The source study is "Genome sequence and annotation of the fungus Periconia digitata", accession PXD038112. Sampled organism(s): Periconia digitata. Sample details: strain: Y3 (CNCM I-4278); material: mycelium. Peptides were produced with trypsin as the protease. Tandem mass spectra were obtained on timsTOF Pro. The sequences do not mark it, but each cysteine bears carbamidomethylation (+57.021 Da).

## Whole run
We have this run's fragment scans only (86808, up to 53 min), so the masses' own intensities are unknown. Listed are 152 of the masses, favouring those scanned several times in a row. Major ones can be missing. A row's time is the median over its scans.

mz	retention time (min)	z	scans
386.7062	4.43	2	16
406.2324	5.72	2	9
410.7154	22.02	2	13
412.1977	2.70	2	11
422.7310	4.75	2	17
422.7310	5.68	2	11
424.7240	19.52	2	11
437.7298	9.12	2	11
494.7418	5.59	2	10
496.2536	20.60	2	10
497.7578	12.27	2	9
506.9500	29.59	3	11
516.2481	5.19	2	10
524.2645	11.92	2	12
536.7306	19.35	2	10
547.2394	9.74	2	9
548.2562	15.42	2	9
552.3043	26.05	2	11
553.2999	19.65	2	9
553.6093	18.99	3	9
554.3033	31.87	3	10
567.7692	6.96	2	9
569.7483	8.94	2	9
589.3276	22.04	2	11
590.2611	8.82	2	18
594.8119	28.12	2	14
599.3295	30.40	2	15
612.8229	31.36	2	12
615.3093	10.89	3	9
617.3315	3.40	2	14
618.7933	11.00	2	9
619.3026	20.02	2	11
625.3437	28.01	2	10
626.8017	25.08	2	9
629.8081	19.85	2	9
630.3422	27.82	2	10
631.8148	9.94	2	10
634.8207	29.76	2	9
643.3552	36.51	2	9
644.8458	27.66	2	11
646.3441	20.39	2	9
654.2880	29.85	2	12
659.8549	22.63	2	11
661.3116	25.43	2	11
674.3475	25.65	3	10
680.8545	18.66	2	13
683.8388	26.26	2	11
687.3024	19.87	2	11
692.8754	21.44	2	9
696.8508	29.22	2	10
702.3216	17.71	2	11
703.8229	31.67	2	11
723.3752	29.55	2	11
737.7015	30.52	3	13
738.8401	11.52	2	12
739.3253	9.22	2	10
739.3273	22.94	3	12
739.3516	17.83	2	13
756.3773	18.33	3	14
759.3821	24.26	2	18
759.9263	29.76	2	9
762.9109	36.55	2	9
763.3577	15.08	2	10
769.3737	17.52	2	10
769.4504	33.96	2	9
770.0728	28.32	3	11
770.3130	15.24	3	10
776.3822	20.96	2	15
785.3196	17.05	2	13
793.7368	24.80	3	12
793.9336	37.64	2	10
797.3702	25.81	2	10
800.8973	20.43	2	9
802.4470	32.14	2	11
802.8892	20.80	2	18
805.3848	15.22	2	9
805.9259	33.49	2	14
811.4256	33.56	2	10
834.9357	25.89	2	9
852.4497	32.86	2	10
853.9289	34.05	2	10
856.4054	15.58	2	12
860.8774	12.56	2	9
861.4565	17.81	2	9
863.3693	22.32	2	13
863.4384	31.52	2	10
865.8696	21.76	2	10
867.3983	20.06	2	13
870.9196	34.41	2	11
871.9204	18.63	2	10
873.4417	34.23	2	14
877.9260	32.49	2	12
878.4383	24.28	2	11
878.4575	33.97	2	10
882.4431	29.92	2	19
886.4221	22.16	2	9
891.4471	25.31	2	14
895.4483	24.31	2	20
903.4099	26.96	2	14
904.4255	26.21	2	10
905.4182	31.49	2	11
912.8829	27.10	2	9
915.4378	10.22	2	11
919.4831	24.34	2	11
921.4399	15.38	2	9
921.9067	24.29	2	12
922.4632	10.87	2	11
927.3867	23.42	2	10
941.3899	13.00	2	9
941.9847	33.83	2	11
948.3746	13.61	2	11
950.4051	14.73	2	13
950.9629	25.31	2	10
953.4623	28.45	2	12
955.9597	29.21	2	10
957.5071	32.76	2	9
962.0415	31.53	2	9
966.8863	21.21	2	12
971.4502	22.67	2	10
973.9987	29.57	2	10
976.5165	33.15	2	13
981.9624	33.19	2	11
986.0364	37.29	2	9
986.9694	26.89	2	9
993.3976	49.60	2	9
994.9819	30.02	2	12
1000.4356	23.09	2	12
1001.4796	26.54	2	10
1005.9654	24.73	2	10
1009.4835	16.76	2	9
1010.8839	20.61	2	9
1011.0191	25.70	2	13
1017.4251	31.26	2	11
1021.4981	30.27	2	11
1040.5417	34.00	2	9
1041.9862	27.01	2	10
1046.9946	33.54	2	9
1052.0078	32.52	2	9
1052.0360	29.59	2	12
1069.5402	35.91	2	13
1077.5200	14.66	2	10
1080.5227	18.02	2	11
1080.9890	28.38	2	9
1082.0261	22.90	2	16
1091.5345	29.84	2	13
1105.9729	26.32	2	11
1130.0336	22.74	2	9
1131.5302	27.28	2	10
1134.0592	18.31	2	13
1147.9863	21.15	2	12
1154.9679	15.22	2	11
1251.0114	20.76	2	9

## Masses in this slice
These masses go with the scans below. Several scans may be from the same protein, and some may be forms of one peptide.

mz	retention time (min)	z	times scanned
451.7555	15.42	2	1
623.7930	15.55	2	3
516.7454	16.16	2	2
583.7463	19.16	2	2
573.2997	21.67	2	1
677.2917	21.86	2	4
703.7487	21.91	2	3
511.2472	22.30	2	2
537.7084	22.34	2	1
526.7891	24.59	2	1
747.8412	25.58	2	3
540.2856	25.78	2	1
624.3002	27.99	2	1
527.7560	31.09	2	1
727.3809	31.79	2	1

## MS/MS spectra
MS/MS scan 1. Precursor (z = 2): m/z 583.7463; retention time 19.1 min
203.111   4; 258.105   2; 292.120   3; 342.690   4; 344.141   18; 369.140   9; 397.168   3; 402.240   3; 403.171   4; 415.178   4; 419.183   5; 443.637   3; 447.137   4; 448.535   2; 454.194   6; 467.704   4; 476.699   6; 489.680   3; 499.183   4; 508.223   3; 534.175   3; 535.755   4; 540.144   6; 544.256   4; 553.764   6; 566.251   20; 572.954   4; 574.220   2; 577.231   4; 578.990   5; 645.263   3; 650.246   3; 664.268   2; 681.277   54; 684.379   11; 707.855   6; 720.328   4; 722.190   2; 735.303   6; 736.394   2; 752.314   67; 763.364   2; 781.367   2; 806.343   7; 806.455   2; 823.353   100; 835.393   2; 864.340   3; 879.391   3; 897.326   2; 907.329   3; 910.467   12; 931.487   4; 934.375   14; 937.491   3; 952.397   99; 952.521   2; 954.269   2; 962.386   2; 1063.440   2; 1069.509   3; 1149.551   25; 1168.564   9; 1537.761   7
Matches:
#1 DVEAADFDER, probability 99%
Explained peaks: int(AAD) (258.105) | b3+ (344.141) | b4-H2O+ (397.168) | y7-H2O++ (403.171) | b4+ (415.178) | y3+ (419.183) | y8++ (476.699) | y4+ (566.251) | y5+ (681.277) | y6+ (752.314) | y7+ (823.353) | y8-H2O+ (934.375) | y8+ (952.397)

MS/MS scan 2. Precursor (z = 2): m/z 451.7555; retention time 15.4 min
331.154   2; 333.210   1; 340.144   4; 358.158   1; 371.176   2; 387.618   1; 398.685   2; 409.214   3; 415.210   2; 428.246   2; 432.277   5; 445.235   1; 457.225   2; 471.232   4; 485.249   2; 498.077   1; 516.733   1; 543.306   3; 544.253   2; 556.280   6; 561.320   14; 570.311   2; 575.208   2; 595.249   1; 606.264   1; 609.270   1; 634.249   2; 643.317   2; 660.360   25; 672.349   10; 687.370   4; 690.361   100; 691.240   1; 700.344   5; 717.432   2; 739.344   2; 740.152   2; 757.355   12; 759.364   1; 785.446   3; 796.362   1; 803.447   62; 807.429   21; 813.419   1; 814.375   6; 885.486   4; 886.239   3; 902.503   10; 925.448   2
Matches:
#1 VLEEVVSK, probability 99%
Explained peaks: y3+ (333.210) | int(EEV) (358.158) | y4+ (432.277) | int(EEVV) (457.225) | y5-H2O+ (543.306) | y5+ (561.320) | b5+ (570.311) | y6-H2O+ (672.349) | y6+ (690.361) | y7-H2O+ (785.446) | y7+ (803.447)

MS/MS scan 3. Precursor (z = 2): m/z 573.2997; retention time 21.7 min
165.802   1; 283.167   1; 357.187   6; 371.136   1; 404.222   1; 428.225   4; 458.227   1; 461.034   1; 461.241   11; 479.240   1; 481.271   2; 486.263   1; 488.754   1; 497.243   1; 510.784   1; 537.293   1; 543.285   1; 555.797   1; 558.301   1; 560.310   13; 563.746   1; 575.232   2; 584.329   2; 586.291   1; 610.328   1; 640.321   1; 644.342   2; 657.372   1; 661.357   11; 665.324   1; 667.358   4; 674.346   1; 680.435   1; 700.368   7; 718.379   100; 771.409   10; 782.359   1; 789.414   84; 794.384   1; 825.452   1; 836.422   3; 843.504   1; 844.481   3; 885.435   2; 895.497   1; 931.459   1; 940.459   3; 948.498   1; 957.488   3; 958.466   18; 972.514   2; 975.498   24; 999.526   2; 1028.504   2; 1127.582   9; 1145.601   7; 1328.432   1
Matches:
#1 GLWAGTVGTQR, probability 99%
Explained peaks: b3+ (357.187) | y3+ (404.222) | b4+ (428.225) | y4+ (461.241) | y9-H2O++ (479.240) | y5-NH3+ (543.285) | a6+ (558.301) | y5+ (560.310) | b6+ (586.291) | y6+ (661.357) | y7-H2O+ (700.368) | y7+ (718.379) | y8-H2O+ (771.409) | y8+ (789.414) | y9-H2O+ (957.488) | y9-NH3+ (958.466) | y9+ (975.498) | prec+ (1145.601)

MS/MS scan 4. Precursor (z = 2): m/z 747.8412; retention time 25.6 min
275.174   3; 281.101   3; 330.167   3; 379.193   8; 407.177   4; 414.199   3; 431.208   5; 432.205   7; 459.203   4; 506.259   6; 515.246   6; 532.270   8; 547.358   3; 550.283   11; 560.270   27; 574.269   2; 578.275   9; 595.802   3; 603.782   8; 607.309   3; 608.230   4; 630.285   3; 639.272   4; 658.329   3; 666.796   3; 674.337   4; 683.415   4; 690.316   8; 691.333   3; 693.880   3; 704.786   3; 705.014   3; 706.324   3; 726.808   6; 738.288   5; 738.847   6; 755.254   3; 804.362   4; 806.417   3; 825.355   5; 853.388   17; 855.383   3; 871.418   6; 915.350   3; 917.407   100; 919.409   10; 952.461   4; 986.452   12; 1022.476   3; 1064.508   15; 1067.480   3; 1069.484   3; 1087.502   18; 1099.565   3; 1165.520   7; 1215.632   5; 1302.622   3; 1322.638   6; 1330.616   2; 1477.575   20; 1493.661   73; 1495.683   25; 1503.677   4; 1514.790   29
Matches:
#1 SLETFPEDCAAVR, probability 30%
Explained peaks: b3+ (330.167) | b4+ (431.208) | y8++ (459.203) | a5+ (550.283) | b5-H2O+ (560.270) | y10-H2O++ (574.269) | b5+ (578.275) | y11-NH3++ (639.272) | y6+ (691.333) | prec-H2O++ (738.847) | b7+ (804.362) | y8+ (917.407) | b8+ (919.409) | y10+ (1165.520)

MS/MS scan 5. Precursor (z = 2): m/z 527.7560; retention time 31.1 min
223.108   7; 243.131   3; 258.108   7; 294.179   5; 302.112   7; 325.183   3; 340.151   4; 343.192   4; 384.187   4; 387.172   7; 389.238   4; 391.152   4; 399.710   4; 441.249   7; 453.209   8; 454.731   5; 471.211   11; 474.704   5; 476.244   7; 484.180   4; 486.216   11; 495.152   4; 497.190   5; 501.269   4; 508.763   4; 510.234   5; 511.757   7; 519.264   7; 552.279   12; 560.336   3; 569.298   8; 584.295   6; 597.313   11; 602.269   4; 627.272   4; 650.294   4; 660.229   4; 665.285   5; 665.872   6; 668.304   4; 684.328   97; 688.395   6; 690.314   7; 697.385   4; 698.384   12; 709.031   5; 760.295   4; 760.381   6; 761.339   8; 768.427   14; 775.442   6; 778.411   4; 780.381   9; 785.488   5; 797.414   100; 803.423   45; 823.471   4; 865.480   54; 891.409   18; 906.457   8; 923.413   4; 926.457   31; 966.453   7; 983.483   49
Matches:
#1 AGELDQFFK, probability 99%
Explained peaks: int(EL) (243.131) | b3+ (258.108) | y2+ (294.179) | y3+ (441.249) | y7-H2O++ (454.731) | b5+ (486.216) | y4-NH3+ (552.279) | y4+ (569.298) | y5+ (684.328) | b7+ (761.339) | y6-NH3+ (780.381) | y6+ (797.414) | y7+ (926.457) | y8-NH3+ (966.453) | y8+ (983.483)

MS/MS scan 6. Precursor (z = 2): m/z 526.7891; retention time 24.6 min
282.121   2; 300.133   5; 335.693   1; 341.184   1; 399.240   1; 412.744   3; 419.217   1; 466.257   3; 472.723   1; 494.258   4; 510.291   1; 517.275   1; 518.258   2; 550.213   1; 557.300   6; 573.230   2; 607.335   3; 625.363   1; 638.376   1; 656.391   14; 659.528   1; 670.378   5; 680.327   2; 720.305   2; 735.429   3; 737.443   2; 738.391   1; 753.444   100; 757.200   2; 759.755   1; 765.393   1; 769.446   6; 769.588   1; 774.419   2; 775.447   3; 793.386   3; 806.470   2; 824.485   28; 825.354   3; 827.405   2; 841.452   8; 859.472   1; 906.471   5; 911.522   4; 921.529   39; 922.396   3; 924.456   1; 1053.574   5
Matches:
#1 MPAPPGEILK, probability 99%
Explained peaks: b3-H2O+ (282.121) | b3+ (300.133) | y8++ (412.744) | int(PPGEI) (494.258) | int(PGEIL) (510.291) | y6-H2O+ (638.376) | y6+ (656.391) | y7-H2O+ (735.429) | y7+ (753.444) | a8+ (765.393) | b8+ (793.386) | y8-H2O+ (806.470) | y8+ (824.485) | b9+ (906.471) | y9+ (921.529)

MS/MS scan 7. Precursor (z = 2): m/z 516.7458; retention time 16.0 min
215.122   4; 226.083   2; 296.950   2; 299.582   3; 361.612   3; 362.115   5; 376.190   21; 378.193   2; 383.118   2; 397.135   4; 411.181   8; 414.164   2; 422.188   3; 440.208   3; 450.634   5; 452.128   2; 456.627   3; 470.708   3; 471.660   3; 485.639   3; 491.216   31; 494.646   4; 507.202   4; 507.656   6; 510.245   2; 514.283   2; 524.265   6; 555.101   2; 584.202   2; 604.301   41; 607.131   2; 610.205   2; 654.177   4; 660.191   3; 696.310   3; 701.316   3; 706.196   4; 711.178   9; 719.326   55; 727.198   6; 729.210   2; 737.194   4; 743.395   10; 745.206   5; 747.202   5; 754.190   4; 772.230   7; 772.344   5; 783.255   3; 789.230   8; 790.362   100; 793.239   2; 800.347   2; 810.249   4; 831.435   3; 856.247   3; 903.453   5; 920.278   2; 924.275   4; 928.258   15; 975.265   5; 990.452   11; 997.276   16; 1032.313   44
Matches:
#1 ELADLDGGSR, probability 99%
Explained peaks: y4+ (376.190) | b4-H2O+ (411.181) | y5+ (491.216) | b5-H2O+ (524.265) | y6+ (604.301) | b7-H2O+ (696.310) | y7-H2O+ (701.316) | y7+ (719.326) | y8-H2O+ (772.344) | y8+ (790.362) | y9+ (903.453)

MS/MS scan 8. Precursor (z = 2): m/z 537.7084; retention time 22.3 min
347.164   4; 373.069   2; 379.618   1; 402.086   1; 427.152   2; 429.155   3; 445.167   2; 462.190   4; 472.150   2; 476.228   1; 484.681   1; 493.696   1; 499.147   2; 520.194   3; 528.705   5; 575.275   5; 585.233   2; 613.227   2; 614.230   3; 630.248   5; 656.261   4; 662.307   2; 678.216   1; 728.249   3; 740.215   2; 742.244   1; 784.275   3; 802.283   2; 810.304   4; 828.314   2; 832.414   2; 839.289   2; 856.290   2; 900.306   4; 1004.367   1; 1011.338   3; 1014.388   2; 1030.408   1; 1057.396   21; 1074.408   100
Matches:
#1 AFVELDGDR with an iron(III) ion in place of three protons (+52.911 Da) (unlocalised), probability 90%
Explained peaks: y3+ (347.164) | y4-NH3+ (445.167) | y4+ (462.190) | prec-H2O++ (528.705) | y5+ (575.275) | b5+ (613.227) | b6+ (728.249) | y6-NH3+ (740.215) | y7-NH3+ (839.289) | y7+ (856.290) | b8+ (900.306)

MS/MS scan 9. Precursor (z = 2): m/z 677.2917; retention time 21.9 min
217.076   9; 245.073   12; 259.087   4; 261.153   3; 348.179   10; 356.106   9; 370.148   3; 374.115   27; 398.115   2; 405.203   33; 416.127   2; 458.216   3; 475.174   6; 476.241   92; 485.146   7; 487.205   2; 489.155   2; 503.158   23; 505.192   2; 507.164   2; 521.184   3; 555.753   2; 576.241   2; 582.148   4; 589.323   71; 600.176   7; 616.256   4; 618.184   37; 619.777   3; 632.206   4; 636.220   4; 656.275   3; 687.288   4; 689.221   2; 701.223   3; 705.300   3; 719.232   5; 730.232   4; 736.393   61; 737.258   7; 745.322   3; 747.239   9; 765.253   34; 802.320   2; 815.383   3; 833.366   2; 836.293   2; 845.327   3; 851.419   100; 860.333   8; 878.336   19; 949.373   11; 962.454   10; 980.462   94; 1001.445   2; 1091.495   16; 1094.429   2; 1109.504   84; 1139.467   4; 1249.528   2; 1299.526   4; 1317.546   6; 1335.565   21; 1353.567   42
Matches:
#1 DEEEDFIAGSGGK, probability 99%
Explained peaks: a2+ (217.076) | b2+ (245.073) | y3+ (261.153) | y4+ (348.179) | b3-H2O+ (356.106) | b3+ (374.115) | y5+ (405.203) | y6+ (476.241) | b4-H2O+ (485.146) | b4+ (503.158) | int(EEDF) (521.184) | y7+ (589.323) | b5-H2O+ (600.176) | b5+ (618.184) | y12++ (619.777) | y8+ (736.393) | a6+ (737.258) | b6-H2O+ (747.239) | b6+ (765.253) | y9+ (851.419) | b7-H2O+ (860.333) | b7+ (878.336) | b8+ (949.373) | y10-H2O+ (962.454) | y10+ (980.462) | y11-H2O+ (1091.495) | y11+ (1109.504) | prec+ (1353.567)

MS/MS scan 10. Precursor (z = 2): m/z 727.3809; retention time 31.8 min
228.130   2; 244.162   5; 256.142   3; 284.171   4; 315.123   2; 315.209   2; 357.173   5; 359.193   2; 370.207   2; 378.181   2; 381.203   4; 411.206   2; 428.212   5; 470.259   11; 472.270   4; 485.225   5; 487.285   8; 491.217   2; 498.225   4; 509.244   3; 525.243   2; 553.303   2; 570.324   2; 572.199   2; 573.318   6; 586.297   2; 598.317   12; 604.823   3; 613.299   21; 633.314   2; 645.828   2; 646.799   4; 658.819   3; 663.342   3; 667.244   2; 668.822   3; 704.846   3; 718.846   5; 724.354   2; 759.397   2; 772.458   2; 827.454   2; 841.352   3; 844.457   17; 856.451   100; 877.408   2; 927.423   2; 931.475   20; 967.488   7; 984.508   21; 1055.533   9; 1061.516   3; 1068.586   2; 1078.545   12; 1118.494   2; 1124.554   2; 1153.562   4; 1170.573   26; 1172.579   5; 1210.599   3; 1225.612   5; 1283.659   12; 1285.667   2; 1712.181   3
Matches:
#1 AVIDAQPWTLDPK, probability 99%
Explained peaks: y2+ (244.162) | y3+ (359.193) | b4-H2O+ (381.203) | int(IDAQ) (428.212) | b5+ (470.259) | y4+ (472.270) | a6+ (570.324) | y5+ (573.318) | b6+ (598.317) | y11-H2O++ (633.314) | y6+ (759.397) | y7+ (856.451) | y8-NH3+ (967.488) | y8+ (984.508) | y9+ (1055.533) | b10-NH3+ (1078.545) | y10-NH3+ (1153.562) | y10+ (1170.573) | b11+ (1210.599) | y11+ (1283.659)

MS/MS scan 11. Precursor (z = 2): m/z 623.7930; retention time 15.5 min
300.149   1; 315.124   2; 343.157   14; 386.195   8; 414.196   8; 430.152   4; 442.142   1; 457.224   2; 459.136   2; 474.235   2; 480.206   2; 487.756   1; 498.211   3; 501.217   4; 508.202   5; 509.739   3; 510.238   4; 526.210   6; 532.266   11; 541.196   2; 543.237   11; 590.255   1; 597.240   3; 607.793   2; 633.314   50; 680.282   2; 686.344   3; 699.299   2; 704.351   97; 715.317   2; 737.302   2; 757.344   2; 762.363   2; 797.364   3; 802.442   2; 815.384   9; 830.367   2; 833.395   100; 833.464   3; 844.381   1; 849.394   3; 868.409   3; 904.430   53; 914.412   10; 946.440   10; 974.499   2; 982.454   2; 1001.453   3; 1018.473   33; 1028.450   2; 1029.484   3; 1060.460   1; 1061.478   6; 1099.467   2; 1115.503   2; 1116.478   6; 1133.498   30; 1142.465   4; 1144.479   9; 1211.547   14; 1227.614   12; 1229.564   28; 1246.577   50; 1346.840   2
Matches:
#1 LDNAEATDELR, probability 99%
Explained peaks: b3+ (343.157) | b4+ (414.196) | int(DNAE) (430.152) | y9++ (509.739) | b5-NH3+ (526.210) | y4+ (532.266) | b5+ (543.237) | b6-NH3+ (597.240) | y5+ (633.314) | y6-H2O+ (686.344) | y6+ (704.351) | b7+ (715.317) | y7-H2O+ (815.384) | y7+ (833.395) | y8+ (904.430) | y9-NH3+ (1001.453) | y9+ (1018.473) | y10-NH3+ (1116.478) | y10+ (1133.498) | prec+ (1246.577)

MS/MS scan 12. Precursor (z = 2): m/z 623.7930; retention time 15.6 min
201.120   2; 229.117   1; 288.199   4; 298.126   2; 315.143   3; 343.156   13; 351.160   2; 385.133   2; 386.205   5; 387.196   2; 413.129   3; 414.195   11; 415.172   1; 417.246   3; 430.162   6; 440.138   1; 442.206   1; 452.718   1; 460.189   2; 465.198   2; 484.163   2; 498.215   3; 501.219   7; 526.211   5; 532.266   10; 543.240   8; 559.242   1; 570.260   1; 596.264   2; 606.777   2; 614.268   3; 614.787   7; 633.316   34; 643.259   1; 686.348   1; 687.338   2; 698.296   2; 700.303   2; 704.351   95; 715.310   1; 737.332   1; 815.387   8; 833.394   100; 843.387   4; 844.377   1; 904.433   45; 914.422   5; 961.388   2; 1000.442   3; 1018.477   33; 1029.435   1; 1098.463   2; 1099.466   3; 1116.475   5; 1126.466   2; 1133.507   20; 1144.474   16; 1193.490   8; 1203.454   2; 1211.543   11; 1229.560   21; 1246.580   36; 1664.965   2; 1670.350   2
The same precursor as scan 11 and at about the same time. Shared peaks include that scan's b7+, y4+, y5+, y6+, y7+, y8+, y9+ and y10+.
Matches:
#1 LDNAEATDELR, probability 99%
Explained peaks: a2+ (201.120) | b2+ (229.117) | y2+ (288.199) | b3+ (343.156) | b4+ (414.195) | y3+ (417.246) | y8++ (452.718) | y9-NH3++ (501.219) | b5-NH3+ (526.211) | y4+ (532.266) | b5+ (543.240) | b6-H2O+ (596.264) | b6+ (614.268) | prec-H2O++ (614.787) | y5+ (633.316) | y6-H2O+ (686.348) | y6-NH3+ (687.338) | b7-NH3+ (698.296) | y6+ (704.351) | b7+ (715.310) | y7-H2O+ (815.387) | y7+ (833.394) | y8+ (904.433) | y9+ (1018.477) | y10-NH3+ (1116.475) | y10+ (1133.507) | prec+ (1246.580)

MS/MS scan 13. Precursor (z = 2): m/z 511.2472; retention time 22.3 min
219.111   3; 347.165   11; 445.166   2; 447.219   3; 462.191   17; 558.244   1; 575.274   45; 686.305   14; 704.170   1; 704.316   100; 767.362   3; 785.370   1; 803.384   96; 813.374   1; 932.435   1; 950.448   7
Relative to scan 8, the neutral mass is about 52.92 Da lighter. Recurring here: scan 8's y3+, y4+ and y5+. Moved by the same mass: that scan's y7+ to 803.384.
Matches:
#1 AFVELDGDR, probability 99%
Explained peaks: b2+ (219.111) | y3+ (347.165) | y4-NH3+ (445.166) | b4+ (447.219) | y4+ (462.191) | y5-NH3+ (558.244) | y5+ (575.274) | y6-H2O+ (686.305) | y6+ (704.316) | y7-H2O+ (785.370) | y7+ (803.384) | y8-H2O+ (932.435) | y8+ (950.448)

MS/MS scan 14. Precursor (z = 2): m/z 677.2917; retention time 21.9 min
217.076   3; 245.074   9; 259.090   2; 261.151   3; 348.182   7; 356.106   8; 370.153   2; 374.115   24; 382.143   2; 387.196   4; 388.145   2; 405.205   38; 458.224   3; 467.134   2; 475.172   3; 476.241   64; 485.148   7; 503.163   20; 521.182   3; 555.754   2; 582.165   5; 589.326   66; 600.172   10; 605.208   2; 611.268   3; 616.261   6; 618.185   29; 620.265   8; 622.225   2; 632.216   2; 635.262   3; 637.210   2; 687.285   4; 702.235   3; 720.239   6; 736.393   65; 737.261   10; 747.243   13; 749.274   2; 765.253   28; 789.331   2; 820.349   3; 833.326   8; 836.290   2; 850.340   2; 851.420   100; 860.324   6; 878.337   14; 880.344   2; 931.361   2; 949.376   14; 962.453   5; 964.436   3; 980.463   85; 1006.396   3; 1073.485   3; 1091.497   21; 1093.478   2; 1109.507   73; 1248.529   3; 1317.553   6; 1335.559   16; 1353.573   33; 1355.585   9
Same precursor as scan 9 and at about the same time. Shared peaks include scan 9's y4+, y5+, y6+, y7+, y8+, y9+, y10+ and y11+.
Matches:
#1 DEEEDFIAGSGGK, probability 99%
Explained peaks: b2+ (245.074) | int(EE) (259.090) | y3+ (261.151) | y4+ (348.182) | b3-H2O+ (356.106) | b3+ (374.115) | y5-H2O+ (387.196) | y5+ (405.205) | y6-H2O+ (458.224) | y6+ (476.241) | b4-H2O+ (485.148) | b4+ (503.163) | int(EEDF) (521.182) | y7+ (589.326) | b5-H2O+ (600.172) | y12-NH3++ (611.268) | b5+ (618.185) | y8+ (736.393) | a6+ (737.261) | b6-H2O+ (747.243) | b6+ (765.253) | a7+ (850.340) | y9+ (851.420) | b7-H2O+ (860.324) | b7+ (878.337) | b8-H2O+ (931.361) | b8+ (949.376) | y10-H2O+ (962.453) | y10+ (980.463) | b9+ (1006.396) | y11-H2O+ (1091.497) | y11+ (1109.507) | prec+ (1353.573)

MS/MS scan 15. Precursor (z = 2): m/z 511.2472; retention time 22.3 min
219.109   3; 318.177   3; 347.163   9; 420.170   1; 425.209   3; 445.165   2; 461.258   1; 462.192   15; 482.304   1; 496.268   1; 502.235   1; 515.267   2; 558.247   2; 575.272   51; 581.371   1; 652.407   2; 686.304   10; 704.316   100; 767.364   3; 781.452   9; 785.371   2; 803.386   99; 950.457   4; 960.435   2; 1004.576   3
Same precursor as scan 13 and at about the same time. Shared peaks include that scan's b2+, y3+, y4+, y5+, y6+, y7+ and y8+.
Matches:
#1 AFVELDGDR, probability 99%
Explained peaks: b2+ (219.109) | b3+ (318.177) | y3+ (347.163) | y4-NH3+ (445.165) | y4+ (462.192) | prec-H2O++ (502.235) | y5-NH3+ (558.247) | y5+ (575.272) | y6-H2O+ (686.304) | y6+ (704.316) | y7-H2O+ (785.371) | y7+ (803.386) | y8+ (950.457)
Probable co-eluting peptide: QLEAVLPPR/2 at m/z 511.80, with y4+ (482.304) | y5+ (581.371) | y6+ (652.407) | y7+ (781.452)

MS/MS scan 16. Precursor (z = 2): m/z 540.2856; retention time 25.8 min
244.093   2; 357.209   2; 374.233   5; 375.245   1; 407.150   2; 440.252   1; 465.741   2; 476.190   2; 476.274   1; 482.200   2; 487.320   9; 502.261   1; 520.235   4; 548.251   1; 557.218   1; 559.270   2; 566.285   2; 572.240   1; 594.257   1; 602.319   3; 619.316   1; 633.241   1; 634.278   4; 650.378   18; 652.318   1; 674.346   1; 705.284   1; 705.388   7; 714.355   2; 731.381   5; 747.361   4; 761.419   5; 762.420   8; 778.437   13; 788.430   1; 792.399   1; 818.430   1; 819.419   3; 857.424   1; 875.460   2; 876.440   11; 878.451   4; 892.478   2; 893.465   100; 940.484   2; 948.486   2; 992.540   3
Matches:
#1 SVDQYLNIK, probability 99%
Explained peaks: y3-NH3+ (357.209) | y3+ (374.233) | int(DQY) (407.150) | y4+ (487.320) | int(DQYL) (520.235) | y5+ (650.378) | y6-NH3+ (761.419) | y6+ (778.437) | y7-H2O+ (875.460) | y7-NH3+ (876.440) | y7+ (893.465) | y8+ (992.540)

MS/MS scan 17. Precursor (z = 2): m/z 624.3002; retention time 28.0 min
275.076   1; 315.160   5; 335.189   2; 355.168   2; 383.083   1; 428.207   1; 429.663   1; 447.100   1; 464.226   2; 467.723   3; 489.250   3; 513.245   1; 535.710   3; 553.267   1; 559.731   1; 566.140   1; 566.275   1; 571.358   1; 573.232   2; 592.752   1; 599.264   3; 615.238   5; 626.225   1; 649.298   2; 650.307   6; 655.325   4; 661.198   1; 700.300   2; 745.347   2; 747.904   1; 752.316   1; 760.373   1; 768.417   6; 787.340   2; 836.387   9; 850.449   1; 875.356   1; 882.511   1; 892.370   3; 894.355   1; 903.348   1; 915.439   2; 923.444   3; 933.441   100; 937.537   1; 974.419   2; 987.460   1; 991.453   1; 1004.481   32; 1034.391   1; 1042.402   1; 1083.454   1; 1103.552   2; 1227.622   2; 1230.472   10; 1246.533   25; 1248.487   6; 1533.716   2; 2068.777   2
Matches:
#1 GSVAPWWETSK, probability 99%
Explained peaks: b4+ (315.160) | y3+ (335.189) | y4+ (464.226) | y5+ (650.307) | int(PWWET) (700.300) | y6+ (836.387) | y7-H2O+ (915.439) | y7+ (933.441) | y8-NH3+ (987.460) | y8+ (1004.481) | y9+ (1103.552)

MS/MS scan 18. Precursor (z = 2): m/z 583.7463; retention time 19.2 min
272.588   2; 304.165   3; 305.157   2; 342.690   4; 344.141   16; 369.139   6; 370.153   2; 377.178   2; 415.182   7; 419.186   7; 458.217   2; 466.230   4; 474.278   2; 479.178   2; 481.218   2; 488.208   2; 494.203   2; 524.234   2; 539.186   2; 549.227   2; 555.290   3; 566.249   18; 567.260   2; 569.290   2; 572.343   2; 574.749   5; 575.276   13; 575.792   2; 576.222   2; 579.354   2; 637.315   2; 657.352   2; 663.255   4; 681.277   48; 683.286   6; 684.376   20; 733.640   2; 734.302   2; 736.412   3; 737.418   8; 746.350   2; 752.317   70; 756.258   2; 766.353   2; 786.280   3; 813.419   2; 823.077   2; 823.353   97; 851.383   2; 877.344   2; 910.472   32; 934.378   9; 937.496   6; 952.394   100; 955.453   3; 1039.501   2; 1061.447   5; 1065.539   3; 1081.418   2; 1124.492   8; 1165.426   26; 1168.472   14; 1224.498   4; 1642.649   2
The same precursor as scan 1 and at about the same time. The peaks in common include that scan's b3+, b4+, y3+, y4+, y5+, y6+, y7+ and y8+.
Matches:
#1 DVEAADFDER, probability 99%
Explained peaks: y2+ (304.165) | b3+ (344.141) | b4+ (415.182) | y3+ (419.186) | y4-NH3+ (549.227) | y4+ (566.249) | prec-H2O++ (574.749) | y5+ (681.277) | y6-H2O+ (734.302) | y6+ (752.317) | y7+ (823.353) | y8-H2O+ (934.378) | y8+ (952.394)

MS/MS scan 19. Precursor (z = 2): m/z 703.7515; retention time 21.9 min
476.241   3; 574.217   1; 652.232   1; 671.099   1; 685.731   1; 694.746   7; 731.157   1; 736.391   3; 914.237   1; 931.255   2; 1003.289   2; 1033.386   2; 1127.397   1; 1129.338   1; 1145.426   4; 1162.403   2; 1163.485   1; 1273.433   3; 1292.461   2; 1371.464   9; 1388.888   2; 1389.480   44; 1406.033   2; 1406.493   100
Matches:
#1 DEEEDFIAGSGGK + an iron(III) ion in place of three protons (+52.911 Da) (site open), probability 40%
Explained peaks: y6+ (476.241) | b5+ (671.099) | prec-H2O++ (694.746) | y8+ (736.391) | b7+ (931.255) | y10+ (1033.386) | y11+ (1162.403) | y12-H2O+ (1273.433)

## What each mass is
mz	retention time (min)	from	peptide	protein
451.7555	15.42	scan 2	VLEEVVSK	NodB homology domain-containing protein (A0A9W4U9B0)
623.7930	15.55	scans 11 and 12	LDNAEATDELR	LSM complex subunit LSm2 (A0A9W4XEL1)
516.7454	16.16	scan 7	ELADLDGGSR	Carboxypeptidase (A0A9W4XPC2)
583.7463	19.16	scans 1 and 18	DVEAADFDER	Carboxypeptidase (A0A9W4XPC2)
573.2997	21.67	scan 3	GLWAGTVGTQR	NodB homology domain-containing protein (A0A9W4U9B0)
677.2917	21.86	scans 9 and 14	DEEEDFIAGSGGK	Hyaluronan/mRNA-binding protein domain-containing protein (A0A9W4XIP1)
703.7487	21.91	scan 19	DEEEDFIAGSGGK plus an iron(III) ion in place of three protons (+52.911 Da), site not determined (only a guess)	Hyaluronan/mRNA-binding protein domain-containing protein (A0A9W4XIP1), if the peptide is right
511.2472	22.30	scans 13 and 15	AFVELDGDR	Hyaluronan/mRNA-binding protein domain-containing protein (A0A9W4XIP1)
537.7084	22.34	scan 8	AFVELDGDR + an iron(III) ion in place of three protons (+52.911 Da) (site open)	Hyaluronan/mRNA-binding protein domain-containing protein (A0A9W4XIP1)
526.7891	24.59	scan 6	MPAPPGEILK	NodB homology domain-containing protein (A0A9W4U9B0)
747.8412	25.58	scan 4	SLETFPEDCAAVR (only a guess)	NodB homology domain-containing protein (A0A9W4U9B0), if the peptide is right
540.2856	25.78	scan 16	SVDQYLNIK	LSM complex subunit LSm2 (A0A9W4XEL1)
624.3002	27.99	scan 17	GSVAPWWETSK	NodB homology domain-containing protein (A0A9W4U9B0)
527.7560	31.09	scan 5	AGELDQFFK	NodB homology domain-containing protein (A0A9W4U9B0)
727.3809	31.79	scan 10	AVIDAQPWTLDPK	NodB homology domain-containing protein (A0A9W4U9B0)

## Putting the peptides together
- Scans 1, 7 and 18: 2 peptides of Carboxypeptidase (PDIGIT_LOCUS11852, A0A9W4XPC2). These scans cover residues 579-598 of its 645 residues.
- Scans 2, 3, 5, 6, 10 and 17: 6 peptides of NodB homology domain-containing protein (PDIGIT_LOCUS4463, A0A9W4U9B0). These scans cover residues 99-107, 278-290, 329-336, 617-627, 705-715 and 880-889 of its 901 residues. Scan 4 may belong here too.
- Scans 8, 9, 13, 14 and 15: 2 peptides of Hyaluronan/mRNA-binding protein domain-containing protein (PDIGIT_LOCUS6114, A0A9W4XIP1). These scans cover residues 216-228 and 239-247 of its 318 residues. Scan 19 may belong here too.
- Scans 11, 12 and 16: 2 peptides of LSM complex subunit LSm2 (PDIGIT_LOCUS2055, A0A9W4XEL1). These scans cover residues 31-50 of its 98 residues.